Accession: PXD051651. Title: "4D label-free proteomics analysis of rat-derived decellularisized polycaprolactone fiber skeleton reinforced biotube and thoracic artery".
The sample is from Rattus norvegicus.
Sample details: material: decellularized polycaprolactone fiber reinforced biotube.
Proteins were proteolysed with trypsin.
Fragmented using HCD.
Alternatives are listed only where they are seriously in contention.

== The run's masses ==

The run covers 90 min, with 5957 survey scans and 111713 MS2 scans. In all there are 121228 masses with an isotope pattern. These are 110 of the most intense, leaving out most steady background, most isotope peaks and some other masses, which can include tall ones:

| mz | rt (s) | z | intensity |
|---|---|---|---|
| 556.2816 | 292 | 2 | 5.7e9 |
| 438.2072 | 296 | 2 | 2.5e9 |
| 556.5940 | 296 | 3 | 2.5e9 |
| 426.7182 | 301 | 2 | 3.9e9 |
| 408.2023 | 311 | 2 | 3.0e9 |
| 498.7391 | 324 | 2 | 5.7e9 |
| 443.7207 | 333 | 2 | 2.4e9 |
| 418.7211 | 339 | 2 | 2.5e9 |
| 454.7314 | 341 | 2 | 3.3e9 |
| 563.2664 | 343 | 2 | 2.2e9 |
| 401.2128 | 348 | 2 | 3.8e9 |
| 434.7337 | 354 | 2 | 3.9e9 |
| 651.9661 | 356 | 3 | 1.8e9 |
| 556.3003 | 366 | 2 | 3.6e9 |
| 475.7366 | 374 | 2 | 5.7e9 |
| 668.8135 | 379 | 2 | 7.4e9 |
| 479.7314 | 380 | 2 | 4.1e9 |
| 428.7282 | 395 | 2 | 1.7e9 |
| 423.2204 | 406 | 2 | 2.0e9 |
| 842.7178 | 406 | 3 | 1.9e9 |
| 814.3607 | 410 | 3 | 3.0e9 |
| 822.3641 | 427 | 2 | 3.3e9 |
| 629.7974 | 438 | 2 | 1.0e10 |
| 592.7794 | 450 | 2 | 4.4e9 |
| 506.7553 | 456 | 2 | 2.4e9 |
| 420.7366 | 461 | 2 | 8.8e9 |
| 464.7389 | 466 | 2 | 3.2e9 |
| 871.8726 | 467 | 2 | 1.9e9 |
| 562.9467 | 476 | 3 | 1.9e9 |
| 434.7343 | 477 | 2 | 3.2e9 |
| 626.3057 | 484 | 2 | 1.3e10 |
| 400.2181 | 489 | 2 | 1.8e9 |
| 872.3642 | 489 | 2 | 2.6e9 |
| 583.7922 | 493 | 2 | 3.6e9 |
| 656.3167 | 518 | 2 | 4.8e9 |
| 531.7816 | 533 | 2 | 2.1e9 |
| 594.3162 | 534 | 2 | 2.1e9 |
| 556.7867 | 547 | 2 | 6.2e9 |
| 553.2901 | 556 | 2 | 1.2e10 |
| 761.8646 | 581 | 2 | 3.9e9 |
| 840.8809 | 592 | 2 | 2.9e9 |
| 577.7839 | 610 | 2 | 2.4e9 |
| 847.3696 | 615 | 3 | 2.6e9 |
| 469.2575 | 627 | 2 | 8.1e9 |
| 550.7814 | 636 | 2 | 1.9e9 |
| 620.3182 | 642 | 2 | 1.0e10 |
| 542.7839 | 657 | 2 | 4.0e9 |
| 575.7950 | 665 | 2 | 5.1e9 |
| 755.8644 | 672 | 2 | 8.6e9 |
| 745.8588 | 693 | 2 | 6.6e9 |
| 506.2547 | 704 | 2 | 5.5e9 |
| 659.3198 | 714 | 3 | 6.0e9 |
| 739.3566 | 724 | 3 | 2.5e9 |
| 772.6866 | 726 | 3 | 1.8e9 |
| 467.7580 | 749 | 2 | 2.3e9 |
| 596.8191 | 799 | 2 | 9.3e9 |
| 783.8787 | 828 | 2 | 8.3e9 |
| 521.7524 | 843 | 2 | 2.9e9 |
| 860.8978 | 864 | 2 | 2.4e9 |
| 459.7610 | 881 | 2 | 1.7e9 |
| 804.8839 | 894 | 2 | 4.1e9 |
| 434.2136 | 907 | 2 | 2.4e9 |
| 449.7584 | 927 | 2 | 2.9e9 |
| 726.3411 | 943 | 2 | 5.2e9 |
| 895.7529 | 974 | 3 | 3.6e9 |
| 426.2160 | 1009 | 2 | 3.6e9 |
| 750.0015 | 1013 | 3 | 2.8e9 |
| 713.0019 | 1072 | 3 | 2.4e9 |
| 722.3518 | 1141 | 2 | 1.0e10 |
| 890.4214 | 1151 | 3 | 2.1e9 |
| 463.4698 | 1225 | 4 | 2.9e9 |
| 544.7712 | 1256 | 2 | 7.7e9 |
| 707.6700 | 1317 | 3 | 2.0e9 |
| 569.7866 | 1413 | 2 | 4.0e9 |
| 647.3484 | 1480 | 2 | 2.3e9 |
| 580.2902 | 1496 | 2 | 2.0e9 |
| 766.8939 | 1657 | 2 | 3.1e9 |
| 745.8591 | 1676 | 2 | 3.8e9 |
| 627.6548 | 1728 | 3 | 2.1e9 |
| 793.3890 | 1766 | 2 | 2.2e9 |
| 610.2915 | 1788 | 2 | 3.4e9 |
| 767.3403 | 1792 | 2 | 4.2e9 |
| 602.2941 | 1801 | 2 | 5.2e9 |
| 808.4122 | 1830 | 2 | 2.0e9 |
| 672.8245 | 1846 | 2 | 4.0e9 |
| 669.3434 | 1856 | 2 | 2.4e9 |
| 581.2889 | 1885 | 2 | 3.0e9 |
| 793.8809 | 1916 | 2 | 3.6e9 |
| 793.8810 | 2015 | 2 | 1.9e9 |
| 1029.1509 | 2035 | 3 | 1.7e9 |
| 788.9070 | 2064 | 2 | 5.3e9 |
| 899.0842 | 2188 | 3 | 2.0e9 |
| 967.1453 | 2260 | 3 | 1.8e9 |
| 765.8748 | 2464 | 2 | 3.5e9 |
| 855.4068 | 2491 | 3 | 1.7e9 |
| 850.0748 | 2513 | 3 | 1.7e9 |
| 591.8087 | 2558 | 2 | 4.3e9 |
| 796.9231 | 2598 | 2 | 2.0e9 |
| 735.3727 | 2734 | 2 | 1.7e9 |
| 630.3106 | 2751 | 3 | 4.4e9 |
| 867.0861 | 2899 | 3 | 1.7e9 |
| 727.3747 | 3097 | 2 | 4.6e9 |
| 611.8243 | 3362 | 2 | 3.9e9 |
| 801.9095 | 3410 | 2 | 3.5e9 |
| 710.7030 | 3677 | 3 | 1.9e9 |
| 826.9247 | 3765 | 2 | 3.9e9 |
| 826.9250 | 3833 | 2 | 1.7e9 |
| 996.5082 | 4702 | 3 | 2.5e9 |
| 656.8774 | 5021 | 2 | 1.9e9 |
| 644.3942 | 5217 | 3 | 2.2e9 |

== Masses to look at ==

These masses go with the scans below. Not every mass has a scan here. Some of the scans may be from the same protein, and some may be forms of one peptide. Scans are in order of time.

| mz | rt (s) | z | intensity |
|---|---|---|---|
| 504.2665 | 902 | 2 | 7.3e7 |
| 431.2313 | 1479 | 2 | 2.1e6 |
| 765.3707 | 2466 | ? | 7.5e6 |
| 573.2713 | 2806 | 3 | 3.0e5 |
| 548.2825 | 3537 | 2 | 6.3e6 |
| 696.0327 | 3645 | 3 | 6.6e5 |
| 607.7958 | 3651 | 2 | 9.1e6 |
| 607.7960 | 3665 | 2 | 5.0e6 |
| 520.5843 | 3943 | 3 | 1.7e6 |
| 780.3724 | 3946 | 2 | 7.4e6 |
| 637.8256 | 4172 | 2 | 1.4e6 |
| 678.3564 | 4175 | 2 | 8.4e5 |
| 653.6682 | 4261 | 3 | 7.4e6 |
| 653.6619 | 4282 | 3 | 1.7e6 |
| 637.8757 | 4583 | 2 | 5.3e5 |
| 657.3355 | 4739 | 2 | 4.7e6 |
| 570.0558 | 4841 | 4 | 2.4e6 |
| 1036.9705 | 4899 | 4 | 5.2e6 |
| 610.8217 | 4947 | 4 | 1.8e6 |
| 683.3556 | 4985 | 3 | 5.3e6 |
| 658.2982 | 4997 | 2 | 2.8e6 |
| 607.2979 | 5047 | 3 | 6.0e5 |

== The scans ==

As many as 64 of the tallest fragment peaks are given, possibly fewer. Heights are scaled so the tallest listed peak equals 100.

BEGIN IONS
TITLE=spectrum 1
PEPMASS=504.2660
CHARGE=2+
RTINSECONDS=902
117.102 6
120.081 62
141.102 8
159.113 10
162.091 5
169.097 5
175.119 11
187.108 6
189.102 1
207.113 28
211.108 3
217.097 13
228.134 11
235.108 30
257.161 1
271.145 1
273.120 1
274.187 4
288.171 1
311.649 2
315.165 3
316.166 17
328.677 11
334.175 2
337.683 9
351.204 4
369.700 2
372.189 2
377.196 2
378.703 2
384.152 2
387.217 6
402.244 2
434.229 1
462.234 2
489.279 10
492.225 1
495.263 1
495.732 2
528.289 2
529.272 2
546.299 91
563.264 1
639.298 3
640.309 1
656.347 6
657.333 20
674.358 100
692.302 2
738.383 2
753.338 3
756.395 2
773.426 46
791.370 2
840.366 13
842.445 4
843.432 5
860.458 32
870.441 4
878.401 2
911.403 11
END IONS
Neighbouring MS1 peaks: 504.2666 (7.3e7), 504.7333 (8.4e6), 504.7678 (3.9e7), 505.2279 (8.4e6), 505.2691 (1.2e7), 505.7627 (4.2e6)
Proposed peptides:
  FSVQGSQVR | 0.99
Fragment annotation:
120.08  immonium F
159.11  internal SV-CO
169.10  internal SV-H2O
175.12  y1
187.11  internal SV
207.11  a2
217.10  b2-H2O
228.13  internal VQ
235.11  b2
257.16  y2-NH3
273.12  internal QGS
274.19  y2
315.17  internal SVQ
316.17  b3-H2O
328.68  y6-H2O^2
334.18  b3
337.68  y6^2
372.19  internal SVQG
378.70  y7-NH3^2
387.22  y7^2
402.24  y3
462.23  b4
489.28  y4
495.26  p-H2O^2
528.29  y5-H2O
529.27  y5-NH3
546.30  y5
656.35  y6-H2O
657.33  y6-NH3
674.36  y6
756.40  y7-NH3
773.43  y7
842.45  y8-H2O
843.43  y8-NH3
860.46  y8
Another precursor seems to contribute: MSVEEVC[Carbamidomethyl]R (2+, m/z 505.23): y4 563.26, y5 692.30, y6 791.37, y7 878.40

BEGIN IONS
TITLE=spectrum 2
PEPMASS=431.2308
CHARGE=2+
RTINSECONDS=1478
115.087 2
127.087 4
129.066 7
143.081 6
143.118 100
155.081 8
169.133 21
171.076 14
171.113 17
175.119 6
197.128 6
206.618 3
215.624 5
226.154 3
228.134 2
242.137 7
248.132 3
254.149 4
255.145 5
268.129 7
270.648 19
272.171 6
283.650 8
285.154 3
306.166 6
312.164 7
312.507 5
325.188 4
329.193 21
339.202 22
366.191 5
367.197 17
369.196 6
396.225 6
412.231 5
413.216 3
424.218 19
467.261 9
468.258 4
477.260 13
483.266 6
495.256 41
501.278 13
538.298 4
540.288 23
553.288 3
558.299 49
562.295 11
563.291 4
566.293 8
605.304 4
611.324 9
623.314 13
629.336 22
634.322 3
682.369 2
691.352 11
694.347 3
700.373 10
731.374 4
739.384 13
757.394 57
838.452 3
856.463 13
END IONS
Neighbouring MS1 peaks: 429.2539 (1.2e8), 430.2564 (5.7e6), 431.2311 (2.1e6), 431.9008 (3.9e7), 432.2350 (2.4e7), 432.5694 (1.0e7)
Proposed peptides:
  GLGAFSGPR | 0.80
Fragment annotation:
143.12  a2
171.11  b2
175.12  y1
228.13  b3
255.15  y2-NH3
272.17  y2
312.16  y3-NH3
329.19  y3
563.29  y5
691.35  y7

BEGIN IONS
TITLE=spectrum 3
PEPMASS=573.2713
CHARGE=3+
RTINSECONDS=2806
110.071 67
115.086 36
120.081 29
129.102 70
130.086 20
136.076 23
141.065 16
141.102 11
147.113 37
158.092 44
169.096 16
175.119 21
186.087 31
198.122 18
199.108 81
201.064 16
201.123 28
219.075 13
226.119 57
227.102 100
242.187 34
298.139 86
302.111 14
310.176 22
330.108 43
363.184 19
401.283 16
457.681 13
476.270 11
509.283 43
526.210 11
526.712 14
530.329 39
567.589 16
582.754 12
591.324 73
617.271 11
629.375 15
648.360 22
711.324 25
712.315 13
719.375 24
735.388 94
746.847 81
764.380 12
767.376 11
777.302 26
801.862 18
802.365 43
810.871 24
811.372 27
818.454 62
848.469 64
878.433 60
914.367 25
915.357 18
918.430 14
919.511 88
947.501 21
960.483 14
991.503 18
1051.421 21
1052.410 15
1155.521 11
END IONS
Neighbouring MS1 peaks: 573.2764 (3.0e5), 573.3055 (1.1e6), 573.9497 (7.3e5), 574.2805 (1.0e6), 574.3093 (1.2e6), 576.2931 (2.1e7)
Proposed peptides:
  PQASGLLHHC[Carbamidomethyl]C[Carbamidomethyl]FYK | 0.99
Fragment annotation:
110.07  immonium H
120.08  immonium F
129.10  y1-H2O
130.09  y1-NH3
136.08  immonium Y
147.11  y1
198.12  a2
226.12  b2
310.18  y2
457.68  y6^2
526.21  y7^2
526.71  y7^2 iso1
567.59  p-NH3^3
582.75  y8^2
617.27  y4
711.32  y11^2
746.85  y12^2
777.30  y5
801.86  y13-H2O^2
802.37  y13-NH3^2
810.87  y13^2
811.37  y13^2 iso1
914.37  y6
1051.42  y7

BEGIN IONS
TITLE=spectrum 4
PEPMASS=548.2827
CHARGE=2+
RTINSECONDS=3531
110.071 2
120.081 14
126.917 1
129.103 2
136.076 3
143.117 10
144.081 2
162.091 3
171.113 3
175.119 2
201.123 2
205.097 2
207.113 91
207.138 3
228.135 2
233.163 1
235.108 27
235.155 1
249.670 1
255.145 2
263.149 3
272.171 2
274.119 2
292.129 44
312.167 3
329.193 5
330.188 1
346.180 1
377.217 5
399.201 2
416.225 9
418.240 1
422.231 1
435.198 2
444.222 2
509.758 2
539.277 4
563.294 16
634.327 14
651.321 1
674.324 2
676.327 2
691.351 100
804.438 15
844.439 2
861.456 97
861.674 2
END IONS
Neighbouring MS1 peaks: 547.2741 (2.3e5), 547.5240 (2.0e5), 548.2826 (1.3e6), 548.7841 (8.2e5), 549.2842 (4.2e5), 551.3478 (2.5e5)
Proposed peptides:
  SFGLGAFSGPR | 0.99
Fragment annotation:
120.08  immonium F
143.12  internal GL-CO
171.11  internal GL
175.12  y1
205.10  internal FG
207.11  a2
228.14  internal GLG
235.11  b2
255.15  y2-NH3
272.17  y2
274.12  b3-H2O
292.13  b3
312.17  y3-NH3
329.19  y3
346.18  y7^2
399.20  y4-NH3
416.23  y4
422.23  y9-H2O^2
444.22  b5-H2O
539.28  p-H2O^2
563.29  y5
634.33  y6
674.32  y7-NH3
691.35  y7
804.44  y8
861.46  y9

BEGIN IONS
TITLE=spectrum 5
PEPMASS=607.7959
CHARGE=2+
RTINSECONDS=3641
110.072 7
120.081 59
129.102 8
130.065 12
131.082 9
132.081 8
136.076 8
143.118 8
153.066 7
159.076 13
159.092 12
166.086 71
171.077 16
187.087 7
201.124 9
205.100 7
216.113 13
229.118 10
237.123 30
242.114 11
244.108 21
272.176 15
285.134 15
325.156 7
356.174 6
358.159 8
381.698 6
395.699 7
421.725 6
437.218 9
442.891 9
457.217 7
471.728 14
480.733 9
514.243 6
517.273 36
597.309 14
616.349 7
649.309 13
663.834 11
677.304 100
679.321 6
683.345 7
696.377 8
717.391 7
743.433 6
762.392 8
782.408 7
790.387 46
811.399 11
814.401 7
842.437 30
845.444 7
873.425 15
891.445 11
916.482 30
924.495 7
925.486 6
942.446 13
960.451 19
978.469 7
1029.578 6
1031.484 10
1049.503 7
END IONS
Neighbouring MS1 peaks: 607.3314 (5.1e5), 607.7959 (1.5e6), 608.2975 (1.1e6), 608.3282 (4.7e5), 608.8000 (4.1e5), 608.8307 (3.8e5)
Proposed peptides:
  FHATGYITSAF | 0.99
Fragment annotation:
110.07  immonium H
120.08  immonium F
131.08  internal TG-CO
136.08  immonium Y
159.08  internal TG
166.09  y1
237.12  y2
285.13  b2
356.17  b3
395.70  b7^2
437.22  b8-H2O^2
457.22  b4
480.73  b9-H2O^2
514.24  b5
649.31  a6
677.30  b6
683.35  y6-H2O
762.39  a7
790.39  b7
873.43  b8-H2O
891.45  b8
960.45  b9-H2O
978.47  b9
1031.48  b10-H2O
1049.50  b10

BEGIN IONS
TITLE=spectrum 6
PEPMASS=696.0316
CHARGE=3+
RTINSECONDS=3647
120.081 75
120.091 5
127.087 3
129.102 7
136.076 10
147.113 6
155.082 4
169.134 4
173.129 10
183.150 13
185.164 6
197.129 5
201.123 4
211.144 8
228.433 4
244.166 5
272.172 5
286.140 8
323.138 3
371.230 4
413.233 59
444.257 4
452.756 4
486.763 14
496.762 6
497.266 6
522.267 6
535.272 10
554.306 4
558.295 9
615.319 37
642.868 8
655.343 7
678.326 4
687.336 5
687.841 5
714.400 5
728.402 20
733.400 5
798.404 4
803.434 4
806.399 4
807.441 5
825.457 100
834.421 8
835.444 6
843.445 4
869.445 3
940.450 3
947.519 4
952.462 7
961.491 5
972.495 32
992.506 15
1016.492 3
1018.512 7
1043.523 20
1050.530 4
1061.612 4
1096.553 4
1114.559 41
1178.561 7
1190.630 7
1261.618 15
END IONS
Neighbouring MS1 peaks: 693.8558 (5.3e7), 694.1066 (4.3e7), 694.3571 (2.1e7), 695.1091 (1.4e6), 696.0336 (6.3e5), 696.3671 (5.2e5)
Proposed peptides:
  KLLETEEEAAFPLGNATPR | 0.99
Fragment annotation:
120.08  immonium F
169.13  b3-H2O^2
183.15  internal PL-CO
211.14  internal PL
272.17  y2
413.23  y8^2
444.26  y4
486.76  y9^2
522.27  b9^2
558.30  y5
615.32  y6
678.33  y13-NH3^2
714.40  b6
728.40  y7
807.44  y8-H2O
825.46  y8
843.45  b7
972.50  b8
1043.52  b9
1096.55  b10-H2O
1114.56  b10
1261.62  b11

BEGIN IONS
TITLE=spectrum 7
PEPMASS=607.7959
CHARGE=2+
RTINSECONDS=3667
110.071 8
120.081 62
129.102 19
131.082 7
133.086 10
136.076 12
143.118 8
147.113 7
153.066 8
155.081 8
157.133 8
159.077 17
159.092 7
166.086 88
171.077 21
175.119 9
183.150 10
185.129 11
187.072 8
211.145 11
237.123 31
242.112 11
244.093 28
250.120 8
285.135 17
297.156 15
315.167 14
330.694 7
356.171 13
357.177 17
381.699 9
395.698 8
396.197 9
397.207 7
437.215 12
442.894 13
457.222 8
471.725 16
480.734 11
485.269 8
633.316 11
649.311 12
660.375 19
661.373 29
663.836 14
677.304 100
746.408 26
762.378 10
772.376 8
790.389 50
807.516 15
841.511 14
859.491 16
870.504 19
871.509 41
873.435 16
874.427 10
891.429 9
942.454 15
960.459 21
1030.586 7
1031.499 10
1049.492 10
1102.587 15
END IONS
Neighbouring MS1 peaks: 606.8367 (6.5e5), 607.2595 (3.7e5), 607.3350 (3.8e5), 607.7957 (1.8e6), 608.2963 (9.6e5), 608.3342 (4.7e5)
The same precursor as scan 5 and at about the same time. Recurring here: scan 5's b3, b4, b6, b7, b7^2, b8, y1 and y2.
Proposed peptides:
  FHATGYITSAF | 0.99
Fragment annotation:
110.07  immonium H
120.08  immonium F
131.08  internal TG-CO
136.08  immonium Y
159.08  internal TG
166.09  y1
237.12  y2
285.14  b2
356.17  b3
395.70  b7^2
437.22  b8-H2O^2
457.22  b4
480.73  b9-H2O^2
649.31  a6
677.30  b6
772.38  b7-H2O
790.39  b7
891.43  b8
960.46  b9-H2O
1031.50  b10-H2O

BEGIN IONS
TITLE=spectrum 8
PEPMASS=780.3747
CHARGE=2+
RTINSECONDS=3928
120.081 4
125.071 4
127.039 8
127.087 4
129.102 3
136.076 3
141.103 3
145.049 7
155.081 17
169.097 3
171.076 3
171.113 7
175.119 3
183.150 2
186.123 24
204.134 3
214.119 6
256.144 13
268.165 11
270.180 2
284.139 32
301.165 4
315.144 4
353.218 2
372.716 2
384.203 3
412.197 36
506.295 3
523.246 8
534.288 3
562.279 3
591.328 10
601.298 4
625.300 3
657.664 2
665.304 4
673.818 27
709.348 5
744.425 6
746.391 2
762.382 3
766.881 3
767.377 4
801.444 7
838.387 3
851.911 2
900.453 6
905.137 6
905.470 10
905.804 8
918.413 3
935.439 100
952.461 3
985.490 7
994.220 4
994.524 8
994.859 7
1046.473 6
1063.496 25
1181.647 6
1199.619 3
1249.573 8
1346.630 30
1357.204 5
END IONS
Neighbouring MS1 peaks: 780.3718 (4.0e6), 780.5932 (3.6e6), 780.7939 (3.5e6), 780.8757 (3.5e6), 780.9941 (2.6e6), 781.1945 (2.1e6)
Proposed peptides:
  NVPWQPEFQMQR | 0.99
Fragment annotation:
120.08  immonium F
175.12  y1
186.12  a2
214.12  b2
256.14  internal PW-CO
284.14  internal PW
315.14  internal WQ
412.20  internal PWQ
523.25  y8-H2O^2
562.28  y4
665.30  y10-NH3^2
673.82  y10^2
709.35  y5
838.39  y6
918.41  y7-NH3
935.44  y7
1046.47  y8-NH3
1063.50  y8
1249.57  y9
1346.63  y10

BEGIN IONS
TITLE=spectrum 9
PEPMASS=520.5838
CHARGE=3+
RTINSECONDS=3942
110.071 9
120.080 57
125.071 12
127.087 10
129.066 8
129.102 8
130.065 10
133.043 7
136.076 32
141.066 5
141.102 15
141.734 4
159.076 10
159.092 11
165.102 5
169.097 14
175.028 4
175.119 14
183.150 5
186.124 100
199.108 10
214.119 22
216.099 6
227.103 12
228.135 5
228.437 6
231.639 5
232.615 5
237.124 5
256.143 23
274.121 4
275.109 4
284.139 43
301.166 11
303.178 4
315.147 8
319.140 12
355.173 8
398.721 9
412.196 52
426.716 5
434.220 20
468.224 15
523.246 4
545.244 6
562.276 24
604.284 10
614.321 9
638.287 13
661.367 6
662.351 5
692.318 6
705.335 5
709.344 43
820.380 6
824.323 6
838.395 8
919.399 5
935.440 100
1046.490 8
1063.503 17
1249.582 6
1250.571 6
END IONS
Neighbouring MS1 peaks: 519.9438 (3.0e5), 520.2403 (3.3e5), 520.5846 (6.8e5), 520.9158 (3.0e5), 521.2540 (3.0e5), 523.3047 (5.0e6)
The same neutral mass as scan 8, at another charge and at about the same time. Recurring here: scan 8's b2, y1, y4, y5, y6, y7, y8 and y9.
Proposed peptides:
  NVPWQPEFQMQR | 0.99
Fragment annotation:
120.08  immonium F
159.09  immonium W
175.12  y1
186.12  a2
199.11  internal PE-CO
214.12  b2
227.10  internal PE
256.14  internal PW-CO
284.14  internal PW
303.18  y2
315.15  internal WQ
355.17  y5^2
412.20  internal PWQ
434.22  y3
468.22  y7^2
523.25  y8-H2O^2
545.24  y4-NH3
562.28  y4
692.32  y5-NH3
705.34  b6-NH3
709.34  y5
820.38  y6-H2O
838.40  y6
935.44  y7
1063.50  y8
1249.58  y9

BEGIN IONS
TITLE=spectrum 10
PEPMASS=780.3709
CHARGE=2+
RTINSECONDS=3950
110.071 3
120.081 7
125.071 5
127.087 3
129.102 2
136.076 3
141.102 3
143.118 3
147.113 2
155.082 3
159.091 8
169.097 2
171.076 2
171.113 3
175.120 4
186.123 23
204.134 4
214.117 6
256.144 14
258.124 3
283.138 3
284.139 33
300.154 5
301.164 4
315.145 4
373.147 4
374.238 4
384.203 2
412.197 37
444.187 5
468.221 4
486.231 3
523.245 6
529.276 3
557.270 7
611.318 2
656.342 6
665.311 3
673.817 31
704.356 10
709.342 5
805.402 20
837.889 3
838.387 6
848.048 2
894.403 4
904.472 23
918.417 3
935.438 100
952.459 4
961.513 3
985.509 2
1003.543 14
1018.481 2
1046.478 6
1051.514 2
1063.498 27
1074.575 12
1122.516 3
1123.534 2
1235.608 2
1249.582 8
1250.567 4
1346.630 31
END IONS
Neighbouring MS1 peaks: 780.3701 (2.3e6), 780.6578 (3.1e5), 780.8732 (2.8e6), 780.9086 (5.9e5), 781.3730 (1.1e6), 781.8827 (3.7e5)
The same neutral mass as scan 9, in a different charge state and at about the same time. The peaks in common include scan 9's b2, y1, y5, y6, y7, y7^2, y8 and y9.
Proposed peptides:
  NVPWQPEFQMQR | 0.99
Fragment annotation:
120.08  immonium F
159.09  immonium W
175.12  y1
186.12  a2
214.12  b2
256.14  internal PW-CO
284.14  internal PW
315.15  internal WQ
412.20  internal PWQ
468.22  y7^2
523.25  y8-H2O^2
665.31  y10-NH3^2
673.82  y10^2
704.36  b6-H2O
709.34  y5
838.39  y6
918.42  y7-NH3
935.44  y7
1046.48  y8-NH3
1063.50  y8
1249.58  y9
1346.63  y10

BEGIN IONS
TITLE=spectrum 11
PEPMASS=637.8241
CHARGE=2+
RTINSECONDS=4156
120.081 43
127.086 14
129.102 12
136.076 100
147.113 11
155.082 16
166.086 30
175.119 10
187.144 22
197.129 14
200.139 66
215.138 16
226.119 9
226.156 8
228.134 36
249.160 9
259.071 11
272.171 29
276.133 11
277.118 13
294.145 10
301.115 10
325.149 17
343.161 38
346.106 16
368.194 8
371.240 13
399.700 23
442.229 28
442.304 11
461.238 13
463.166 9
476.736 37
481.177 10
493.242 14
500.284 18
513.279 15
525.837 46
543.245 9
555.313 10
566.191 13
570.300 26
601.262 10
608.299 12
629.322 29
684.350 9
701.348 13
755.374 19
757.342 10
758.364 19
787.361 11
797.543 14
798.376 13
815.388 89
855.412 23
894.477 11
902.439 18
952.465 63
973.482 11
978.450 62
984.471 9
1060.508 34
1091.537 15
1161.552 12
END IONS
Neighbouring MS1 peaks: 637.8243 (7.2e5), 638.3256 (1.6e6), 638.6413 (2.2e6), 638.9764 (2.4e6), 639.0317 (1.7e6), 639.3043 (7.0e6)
Proposed peptides:
  ITSAFFFGAGEK | 0.99
Fragment annotation:
120.08  immonium F
129.10  y1-H2O
147.11  y1
187.14  a2
197.13  b2-H2O
215.14  b2
461.24  y5
608.30  y6
629.32  p-NH3^2
755.37  y7
902.44  y8
973.48  y9
1060.51  y10
1161.55  y11

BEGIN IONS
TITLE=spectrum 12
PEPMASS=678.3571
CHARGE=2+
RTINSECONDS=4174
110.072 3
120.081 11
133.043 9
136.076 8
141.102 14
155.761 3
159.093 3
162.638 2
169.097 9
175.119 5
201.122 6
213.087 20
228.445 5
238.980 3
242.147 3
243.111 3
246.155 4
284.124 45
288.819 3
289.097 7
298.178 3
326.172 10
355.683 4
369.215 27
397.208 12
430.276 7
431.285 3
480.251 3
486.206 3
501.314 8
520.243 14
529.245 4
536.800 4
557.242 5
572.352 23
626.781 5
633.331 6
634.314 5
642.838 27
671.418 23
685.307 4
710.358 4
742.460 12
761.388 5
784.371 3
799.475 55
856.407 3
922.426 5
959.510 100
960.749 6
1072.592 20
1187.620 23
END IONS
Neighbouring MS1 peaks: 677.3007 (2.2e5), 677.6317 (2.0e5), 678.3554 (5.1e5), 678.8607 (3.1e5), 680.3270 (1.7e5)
Proposed peptides:
  APDIC[Carbamidomethyl]GAVAAAIAR | 0.99
Fragment annotation:
133.04  immonium C(cam)
141.10  a2
169.10  b2
175.12  y1
213.09  internal PD
242.15  internal AVA
246.16  y2
284.12  b3
289.10  internal C[Carbamidomethyl]GA
326.17  internal PDI
369.22  a4
397.21  b4
430.28  y4
501.31  y5
529.25  a5
536.80  y11^2
557.24  b5
572.35  y6
642.84  y13^2
671.42  y7
742.46  y8
784.37  b8
799.48  y9
959.51  y10
1072.59  y11
1187.62  y12

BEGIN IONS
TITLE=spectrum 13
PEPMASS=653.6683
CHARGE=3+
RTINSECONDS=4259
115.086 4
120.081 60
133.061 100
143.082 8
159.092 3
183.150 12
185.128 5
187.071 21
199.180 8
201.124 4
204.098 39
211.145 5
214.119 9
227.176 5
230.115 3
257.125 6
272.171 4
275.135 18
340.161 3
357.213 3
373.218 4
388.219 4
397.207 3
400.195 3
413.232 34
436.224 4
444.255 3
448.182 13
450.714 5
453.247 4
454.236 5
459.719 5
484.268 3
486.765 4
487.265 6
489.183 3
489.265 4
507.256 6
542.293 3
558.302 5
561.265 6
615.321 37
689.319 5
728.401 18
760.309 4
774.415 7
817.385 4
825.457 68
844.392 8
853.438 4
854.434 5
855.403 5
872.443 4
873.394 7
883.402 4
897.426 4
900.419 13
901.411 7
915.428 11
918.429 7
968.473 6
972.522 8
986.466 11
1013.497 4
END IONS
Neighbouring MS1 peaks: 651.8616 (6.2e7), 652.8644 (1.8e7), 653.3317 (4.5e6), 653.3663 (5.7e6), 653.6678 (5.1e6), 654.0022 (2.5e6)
Proposed peptides:
  LLETEEEAAFPLGNATPR as its M+1 isotope | 0.99
Fragment annotation:
115.09  internal AA-CO
120.08  immonium F
143.08  internal AA
183.15  internal PL-CO
199.18  a2
211.15  internal PL
214.12  y4-NH3^2
227.18  b2
272.17  y2
373.22  y3
413.23  y8^2
444.26  y4
453.25  internal PLGNA
486.77  y9^2
487.27  y9^2 iso1
489.18  internal ETEE
558.30  y5
615.32  y6
728.40  y7
825.46  y8
844.39  b7
897.43  b8-H2O
915.43  b8
972.52  y9
986.47  b9

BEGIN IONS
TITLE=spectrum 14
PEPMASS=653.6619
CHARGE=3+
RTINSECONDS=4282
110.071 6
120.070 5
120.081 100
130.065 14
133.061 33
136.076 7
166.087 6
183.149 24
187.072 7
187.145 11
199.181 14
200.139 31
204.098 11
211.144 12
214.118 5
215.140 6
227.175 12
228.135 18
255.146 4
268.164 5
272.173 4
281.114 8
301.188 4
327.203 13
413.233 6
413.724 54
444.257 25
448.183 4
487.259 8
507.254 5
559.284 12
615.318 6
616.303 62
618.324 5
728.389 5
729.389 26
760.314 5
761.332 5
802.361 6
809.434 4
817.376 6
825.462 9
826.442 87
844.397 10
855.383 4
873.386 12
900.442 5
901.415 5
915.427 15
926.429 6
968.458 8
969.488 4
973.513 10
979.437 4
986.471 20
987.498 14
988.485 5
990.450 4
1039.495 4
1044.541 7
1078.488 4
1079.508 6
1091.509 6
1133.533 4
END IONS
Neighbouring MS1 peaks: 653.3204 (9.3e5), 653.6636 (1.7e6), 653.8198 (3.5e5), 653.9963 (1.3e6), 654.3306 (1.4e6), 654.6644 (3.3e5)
Proposed peptides:
  LLETEEEAAFPLGN[Deamidated]ATPR | 0.99
Fragment annotation:
120.08  immonium F
183.15  internal PL-CO
187.07  internal N[Deamidated]A
199.18  a2
211.14  internal PL
214.12  y4-NH3^2
227.18  b2
255.15  y2-NH3
268.16  internal PLG
272.17  y2
413.72  y8^2
444.26  y4
487.26  y9^2
559.28  y5
616.30  y6
729.39  y7
826.44  y8
844.40  b7
915.43  b8
968.46  b9-H2O
973.51  y9
986.47  b9
1044.54  y10
1133.53  b10

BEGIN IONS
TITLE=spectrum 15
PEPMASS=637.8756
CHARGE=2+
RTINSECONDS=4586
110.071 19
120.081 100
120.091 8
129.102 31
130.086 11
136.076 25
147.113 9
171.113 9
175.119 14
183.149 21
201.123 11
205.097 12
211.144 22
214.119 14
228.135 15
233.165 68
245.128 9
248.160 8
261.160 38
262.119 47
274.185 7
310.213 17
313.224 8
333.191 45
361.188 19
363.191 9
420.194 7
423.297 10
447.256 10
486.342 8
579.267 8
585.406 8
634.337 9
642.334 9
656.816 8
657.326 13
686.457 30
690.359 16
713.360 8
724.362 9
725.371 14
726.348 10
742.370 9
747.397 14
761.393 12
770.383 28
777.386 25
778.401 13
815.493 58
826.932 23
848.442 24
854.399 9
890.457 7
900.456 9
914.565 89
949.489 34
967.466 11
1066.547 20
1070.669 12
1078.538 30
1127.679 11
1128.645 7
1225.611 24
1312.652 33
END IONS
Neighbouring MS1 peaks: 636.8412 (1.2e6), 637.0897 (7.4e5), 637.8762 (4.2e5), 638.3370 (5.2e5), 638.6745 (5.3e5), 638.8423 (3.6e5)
Proposed peptides:
  FGGVVETVLVVR | 0.99
Fragment annotation:
120.08  immonium F
175.12  y1
205.10  b2
214.12  internal GGV
262.12  b3
274.19  y2
333.19  a4
361.19  b4
486.34  y4
585.41  y5
686.46  y6
690.36  b7
815.49  y7
914.57  y8
1070.67  y10
1127.68  y11

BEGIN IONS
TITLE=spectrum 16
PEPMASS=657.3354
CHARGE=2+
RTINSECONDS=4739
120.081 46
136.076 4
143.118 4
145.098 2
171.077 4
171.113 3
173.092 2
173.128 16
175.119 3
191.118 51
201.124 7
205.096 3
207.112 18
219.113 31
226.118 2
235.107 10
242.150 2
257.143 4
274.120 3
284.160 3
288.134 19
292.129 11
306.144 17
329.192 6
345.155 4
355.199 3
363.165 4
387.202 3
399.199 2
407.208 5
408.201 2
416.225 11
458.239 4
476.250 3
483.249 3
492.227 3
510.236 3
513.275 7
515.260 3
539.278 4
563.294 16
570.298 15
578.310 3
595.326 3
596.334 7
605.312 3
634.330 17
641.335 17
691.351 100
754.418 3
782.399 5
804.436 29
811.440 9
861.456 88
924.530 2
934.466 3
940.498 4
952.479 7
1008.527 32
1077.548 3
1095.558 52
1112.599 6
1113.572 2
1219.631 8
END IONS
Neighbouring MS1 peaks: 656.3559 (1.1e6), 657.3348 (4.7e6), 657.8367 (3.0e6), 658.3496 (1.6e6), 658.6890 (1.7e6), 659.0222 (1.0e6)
Relative to scan 4, this peptide measures about 218.11 Da heavier. The peaks in common include that scan's y1, y3, y4, y5, y6, y7, y8 and y9. Moved by the same mass: that scan's b3 to 510.24 (b5 here).
Proposed peptides:
  AFSFGLGAFSGPR | 0.99
Fragment annotation:
120.08  immonium F
143.12  internal GL-CO
171.11  internal GL
175.12  y1
191.12  a2
205.10  internal FG
207.11  internal FS-CO
219.11  b2
235.11  internal FS
242.15  internal LGA
274.12  internal SFG-H2O
288.13  b3-H2O
292.13  internal SFG
306.14  b3
329.19  y3
363.17  internal GAFS
399.20  y4-NH3
416.23  y4
492.23  b5-H2O
510.24  b5
539.28  y11-H2O^2
563.29  y5
605.31  b6-H2O
634.33  y6
691.35  y7
804.44  y8
861.46  y9
1008.53  y10
1077.55  y11-H2O
1095.56  y11

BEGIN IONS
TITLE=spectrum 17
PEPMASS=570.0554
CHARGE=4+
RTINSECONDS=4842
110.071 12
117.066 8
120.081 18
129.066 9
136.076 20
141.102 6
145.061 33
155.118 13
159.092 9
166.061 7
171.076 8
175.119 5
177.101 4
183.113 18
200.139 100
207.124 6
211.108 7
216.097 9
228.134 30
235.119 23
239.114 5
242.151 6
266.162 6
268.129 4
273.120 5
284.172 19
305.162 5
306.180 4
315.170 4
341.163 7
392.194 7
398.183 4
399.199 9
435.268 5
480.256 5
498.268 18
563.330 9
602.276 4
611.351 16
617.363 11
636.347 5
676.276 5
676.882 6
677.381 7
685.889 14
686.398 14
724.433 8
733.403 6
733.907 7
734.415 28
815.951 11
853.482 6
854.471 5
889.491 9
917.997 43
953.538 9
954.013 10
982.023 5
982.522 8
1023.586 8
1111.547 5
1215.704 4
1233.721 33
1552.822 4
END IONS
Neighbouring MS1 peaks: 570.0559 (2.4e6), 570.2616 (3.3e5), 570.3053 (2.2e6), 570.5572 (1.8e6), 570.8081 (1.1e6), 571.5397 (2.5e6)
Proposed peptides:
  NLSGAGFYPHPIGLELLVDHK | 0.99
Fragment annotation:
110.07  immonium H
117.07  internal SG-CO
120.08  immonium F
129.07  internal GA
136.08  immonium Y
145.06  internal SG
200.14  a2
207.12  internal PH-CO
211.11  b2-NH3
216.10  internal SGA
228.13  b2
235.12  internal PH
242.15  y6^3
266.16  y2-H2O
273.12  internal SGAG
284.17  y2
306.18  y5^2
315.17  b3
398.18  internal YPH
399.20  y3
480.26  y4-H2O
498.27  y4
611.35  y5
617.36  y11^2
676.88  y12-H2O^2
677.38  y12-NH3^2
685.89  y12^2
724.43  y6
734.42  y13^2
815.95  y14^2
853.48  y7
889.49  y15^2
918.00  y16^2
982.02  y18^2
982.52  y18^2 iso1
1023.59  y9
1215.70  y11-H2O
1233.72  y11

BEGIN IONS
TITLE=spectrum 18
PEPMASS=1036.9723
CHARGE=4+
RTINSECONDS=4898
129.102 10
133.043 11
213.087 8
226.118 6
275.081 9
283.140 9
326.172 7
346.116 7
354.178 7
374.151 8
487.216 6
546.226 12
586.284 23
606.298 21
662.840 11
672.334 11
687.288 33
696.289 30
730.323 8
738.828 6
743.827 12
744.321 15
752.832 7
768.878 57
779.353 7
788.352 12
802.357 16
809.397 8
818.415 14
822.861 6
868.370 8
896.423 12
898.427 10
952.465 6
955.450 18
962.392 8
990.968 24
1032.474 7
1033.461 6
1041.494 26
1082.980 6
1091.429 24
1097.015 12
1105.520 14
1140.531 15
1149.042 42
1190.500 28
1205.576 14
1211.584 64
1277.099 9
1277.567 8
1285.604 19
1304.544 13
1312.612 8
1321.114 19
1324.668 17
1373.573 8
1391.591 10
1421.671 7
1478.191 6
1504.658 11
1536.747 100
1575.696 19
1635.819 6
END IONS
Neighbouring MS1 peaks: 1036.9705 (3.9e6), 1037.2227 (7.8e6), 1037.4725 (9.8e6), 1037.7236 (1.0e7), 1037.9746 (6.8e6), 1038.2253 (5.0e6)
Proposed peptides:
  KDQDVTDC[Carbamidomethyl]EVNSLAC[Carbamidomethyl]LSQTANC[Carbamidomethyl]VPDLPAFSHGGFTYK | 0.99
Fragment annotation:
129.10  y1-H2O
133.04  immonium C(cam)
213.09  internal PD
226.12  b2-H2O
275.08  internal NC[Carbamidomethyl]
326.17  internal PDL
346.12  internal ANC[Carbamidomethyl]
354.18  b3-H2O
374.15  internal NC[Carbamidomethyl]V
487.22  b4
546.23  b9^2
586.28  b5
606.30  y11^2
662.84  y12^2
672.33  y6
687.29  b12-H2O^2
696.29  b12^2
743.83  b13-H2O^2
744.32  b13-NH3^2
752.83  b13^2
768.88  y14^2
779.35  b14-H2O^2
788.35  b14^2
802.36  b7
809.40  y7
818.42  y15^2
868.37  b15^2
896.42  y8
898.43  y16^2
955.45  y17^2
962.39  b8
990.97  y18^2
1041.49  y19^2
1082.98  b19^2
1091.43  b9
1097.02  y20-NH3^2
1105.52  y20^2
1140.53  y21-NH3^2
1149.04  y21^2
1190.50  b10
1205.58  y22^2
1211.58  y11
1285.60  y23^2
1304.54  b11
1312.61  y24-NH3^2
1321.11  y24^2
1324.67  y12
1373.57  b12-H2O
1391.59  b12
1421.67  y13-H2O
1478.19  y27^2
1504.66  b13
1536.75  y14
1575.70  b14
1635.82  y15

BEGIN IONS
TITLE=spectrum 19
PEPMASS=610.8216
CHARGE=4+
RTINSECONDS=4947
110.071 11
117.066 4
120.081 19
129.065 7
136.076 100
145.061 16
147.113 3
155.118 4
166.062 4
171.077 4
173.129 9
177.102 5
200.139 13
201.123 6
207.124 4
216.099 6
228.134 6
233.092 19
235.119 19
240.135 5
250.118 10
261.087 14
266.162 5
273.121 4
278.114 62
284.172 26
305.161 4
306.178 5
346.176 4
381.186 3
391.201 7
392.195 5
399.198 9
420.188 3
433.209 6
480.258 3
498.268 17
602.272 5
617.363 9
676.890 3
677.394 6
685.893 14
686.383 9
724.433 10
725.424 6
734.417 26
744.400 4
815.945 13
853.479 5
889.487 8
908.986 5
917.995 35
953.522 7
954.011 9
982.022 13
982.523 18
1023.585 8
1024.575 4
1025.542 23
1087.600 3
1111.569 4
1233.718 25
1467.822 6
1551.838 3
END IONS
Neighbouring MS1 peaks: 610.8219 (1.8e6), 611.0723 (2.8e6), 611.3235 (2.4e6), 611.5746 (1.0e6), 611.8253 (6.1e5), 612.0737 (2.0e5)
Compared with scan 17, the neutral mass is about 163.06 Da heavier. The peaks in common include scan 17's y11, y11^2, y12^2, y13^2, y14^2, y15^2, y16^2 and y18^2. Moved by the same mass: scan 17's b2 to 391.20 (b3 here).
Proposed peptides:
  YNLSGAGFYPHPIGLELLVDHK | 0.99
Fragment annotation:
110.07  immonium H
117.07  internal SG-CO
120.08  immonium F
129.07  internal GA
136.08  immonium Y
145.06  internal SG
147.11  y1
173.13  internal LS-CO
200.14  internal NL-CO
201.12  internal LS
207.12  internal PH-CO
216.10  internal SGA
228.13  internal NL
235.12  internal PH
250.12  a2
261.09  b2-NH3
266.16  y2-H2O
273.12  internal SGAG
278.11  b2
284.17  y2
306.18  y5^2
381.19  y3-H2O
391.20  b3
399.20  y3
480.26  y4-H2O
498.27  y4
617.36  y11^2
676.89  y12-H2O^2
685.89  y12^2
724.43  y6
734.42  y13^2
815.95  y14^2
853.48  y7
889.49  y15^2
908.99  y16-H2O^2
918.00  y16^2
953.52  y17^2
982.02  y18^2
982.52  y18^2 iso1
1023.59  y9
1025.54  y19^2
1233.72  y11
1467.82  y13

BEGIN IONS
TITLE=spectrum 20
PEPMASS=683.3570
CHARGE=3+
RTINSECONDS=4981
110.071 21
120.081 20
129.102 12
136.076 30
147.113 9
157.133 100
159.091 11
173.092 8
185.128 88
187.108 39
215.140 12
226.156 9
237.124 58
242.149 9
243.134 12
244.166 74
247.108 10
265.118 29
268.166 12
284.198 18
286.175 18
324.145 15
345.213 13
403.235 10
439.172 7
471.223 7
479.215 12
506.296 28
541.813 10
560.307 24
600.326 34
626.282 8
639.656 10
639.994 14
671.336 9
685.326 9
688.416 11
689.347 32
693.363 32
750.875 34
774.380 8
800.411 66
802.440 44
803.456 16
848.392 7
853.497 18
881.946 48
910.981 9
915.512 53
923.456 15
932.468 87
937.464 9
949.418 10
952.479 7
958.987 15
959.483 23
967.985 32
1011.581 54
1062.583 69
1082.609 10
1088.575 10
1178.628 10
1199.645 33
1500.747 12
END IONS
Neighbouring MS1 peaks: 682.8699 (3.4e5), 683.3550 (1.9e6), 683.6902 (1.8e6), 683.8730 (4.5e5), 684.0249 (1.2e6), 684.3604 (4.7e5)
Proposed peptides:
  LATYVDWHFLLESQTPK | 0.99
Fragment annotation:
110.07  immonium H
120.08  immonium F
129.10  y1-H2O
136.08  immonium Y
147.11  y1
157.13  a2
159.09  immonium W
173.09  internal AT
185.13  b2
215.14  internal LE-CO
226.16  y2-H2O
237.12  internal TY-CO
243.13  internal LE
244.17  y2
247.11  internal TY-H2O
265.12  internal TY
268.17  b3-H2O
286.18  b3
324.15  internal WH
345.21  y3
439.17  internal DWH
479.22  internal TYVD
560.31  y5
600.33  y10^2
671.34  y6-H2O
689.35  y6
693.36  y11^2
750.88  y12^2
800.41  y13^2
881.95  y14^2
915.51  y8
923.46  y15-H2O^2
932.47  y15^2
958.99  y16-H2O^2
959.48  y16-H2O^2 iso1
967.99  y16^2
1062.58  y9
1199.65  y10
1500.75  y12

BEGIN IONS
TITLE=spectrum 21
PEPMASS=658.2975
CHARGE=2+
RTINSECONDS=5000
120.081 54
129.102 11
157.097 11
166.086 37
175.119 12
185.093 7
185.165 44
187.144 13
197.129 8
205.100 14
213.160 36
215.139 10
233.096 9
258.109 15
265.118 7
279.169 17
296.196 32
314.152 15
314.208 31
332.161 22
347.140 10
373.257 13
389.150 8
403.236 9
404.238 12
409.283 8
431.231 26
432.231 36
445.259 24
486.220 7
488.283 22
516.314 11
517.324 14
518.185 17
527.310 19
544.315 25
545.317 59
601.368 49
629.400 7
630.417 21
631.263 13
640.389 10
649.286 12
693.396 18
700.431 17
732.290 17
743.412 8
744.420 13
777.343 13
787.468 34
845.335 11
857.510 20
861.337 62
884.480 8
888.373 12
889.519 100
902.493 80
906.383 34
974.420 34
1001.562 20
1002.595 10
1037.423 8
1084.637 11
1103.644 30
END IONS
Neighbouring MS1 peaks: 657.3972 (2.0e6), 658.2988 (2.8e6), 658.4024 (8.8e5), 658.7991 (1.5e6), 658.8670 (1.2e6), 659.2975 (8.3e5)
Proposed peptides:
  EYQDIQEMIF | 0.85
Fragment annotation:
120.08  immonium F
166.09  y1
265.12  a2
279.17  y2
518.19  b4-H2O
649.29  b5
777.34  b6
888.37  b7-H2O
906.38  b7
1037.42  b8

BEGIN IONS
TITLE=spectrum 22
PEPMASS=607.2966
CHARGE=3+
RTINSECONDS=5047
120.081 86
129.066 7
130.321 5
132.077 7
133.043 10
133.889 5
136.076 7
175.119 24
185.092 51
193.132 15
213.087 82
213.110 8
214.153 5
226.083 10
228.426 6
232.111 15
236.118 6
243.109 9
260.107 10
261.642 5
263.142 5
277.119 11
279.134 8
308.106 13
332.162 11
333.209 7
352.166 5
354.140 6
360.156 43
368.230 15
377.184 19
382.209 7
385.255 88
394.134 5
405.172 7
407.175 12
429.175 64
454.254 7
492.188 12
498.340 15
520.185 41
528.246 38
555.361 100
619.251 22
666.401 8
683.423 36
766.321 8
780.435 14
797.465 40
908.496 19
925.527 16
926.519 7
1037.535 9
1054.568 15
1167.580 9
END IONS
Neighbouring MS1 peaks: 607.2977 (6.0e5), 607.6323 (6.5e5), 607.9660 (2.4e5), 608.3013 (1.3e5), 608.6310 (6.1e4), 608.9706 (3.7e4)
Proposed peptides:
  [Delta:H(2)C(2)]-DAFC[Carbamidomethyl]VFEQNQGLPLR | 0.90
Fragment annotation:
120.08  immonium F
133.04  immonium C(cam)
175.12  y1
185.09  a2
193.13  y3^2
213.09  b2
232.11  internal C[Carbamidomethyl]V-CO
243.11  internal QN
260.11  internal C[Carbamidomethyl]V
277.12  internal FE
308.11  internal FC[Carbamidomethyl]
332.16  a3
360.16  b3
368.23  y3-NH3
385.26  y3
407.18  internal FC[Carbamidomethyl]V
492.19  a4
498.34  y4
520.19  b4
555.36  y5
619.25  b5
666.40  y6-NH3
683.42  y6
766.32  b6
780.44  y7-NH3
797.47  y7
908.50  y8-NH3
925.53  y8
1037.54  y9-NH3
1054.57  y9

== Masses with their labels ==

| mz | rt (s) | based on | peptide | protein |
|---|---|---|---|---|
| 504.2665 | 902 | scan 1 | FSVQGSQVR | Aoc3 |
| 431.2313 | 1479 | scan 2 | GLGAFSGPR (uncertain) | Aoc3, if the peptide is right |
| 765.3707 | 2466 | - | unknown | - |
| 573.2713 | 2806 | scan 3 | PQASGLLHHC[Carbamidomethyl]C[Carbamidomethyl]FYK | Aoc3 |
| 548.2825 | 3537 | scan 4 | SFGLGAFSGPR | Aoc3 |
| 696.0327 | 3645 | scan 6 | KLLETEEEAAFPLGNATPR | Aoc3 |
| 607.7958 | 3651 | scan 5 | FHATGYITSAF | Aoc3 |
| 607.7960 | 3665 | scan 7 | FHATGYITSAF | Aoc3 |
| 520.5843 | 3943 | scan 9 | NVPWQPEFQMQR | Aoc3 |
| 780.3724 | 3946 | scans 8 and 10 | NVPWQPEFQMQR | Aoc3 |
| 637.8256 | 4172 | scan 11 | ITSAFFFGAGEK | Aoc3 |
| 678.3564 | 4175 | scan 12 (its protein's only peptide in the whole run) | APDIC[Carbamidomethyl]GAVAAAIAR | Dok3 (rests on one peptide) |
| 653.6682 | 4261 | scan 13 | LLETEEEAAFPLGNATPR as its M+1 isotope | Aoc3 |
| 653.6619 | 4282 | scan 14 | LLETEEEAAFPLGN[Deamidated]ATPR | Aoc3 |
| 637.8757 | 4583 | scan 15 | FGGVVETVLVVR | Aoc3 |
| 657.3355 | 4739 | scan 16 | AFSFGLGAFSGPR | Aoc3 |
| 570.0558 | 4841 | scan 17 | NLSGAGFYPHPIGLELLVDHK | Aoc3 |
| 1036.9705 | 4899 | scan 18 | KDQDVTDC[Carbamidomethyl]EVNSLAC[Carbamidomethyl]LSQTANC[Carbamidomethyl]VPDLPAFSHGGFTYK | Aoc3 |
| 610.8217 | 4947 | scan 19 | YNLSGAGFYPHPIGLELLVDHK | Aoc3 |
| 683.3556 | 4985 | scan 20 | LATYVDWHFLLESQTPK | Aoc3 |
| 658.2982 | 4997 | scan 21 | EYQDIQEMIF | Aoc3 |
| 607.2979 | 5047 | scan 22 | [Delta:H(2)C(2)]-DAFC[Carbamidomethyl]VFEQNQGLPLR | Aoc3 |

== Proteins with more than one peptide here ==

- Scans 1, 3, 4, 5, 6, 7, 8, 9, 10, 11, 13, 14, 15, 16, 17, 18, 19, 20, 21 and 22: 16 peptides of Amine oxidase [copper-containing] 3 (Aoc3, O08590). These scans cover residues 175-184, 189-202, 231-252, 323-331, 336-348, 407-423, 427-441, 452-463, 489-506, 550-561, 567-585 and 727-763 of its 763 residues. Scan 2 may belong here too.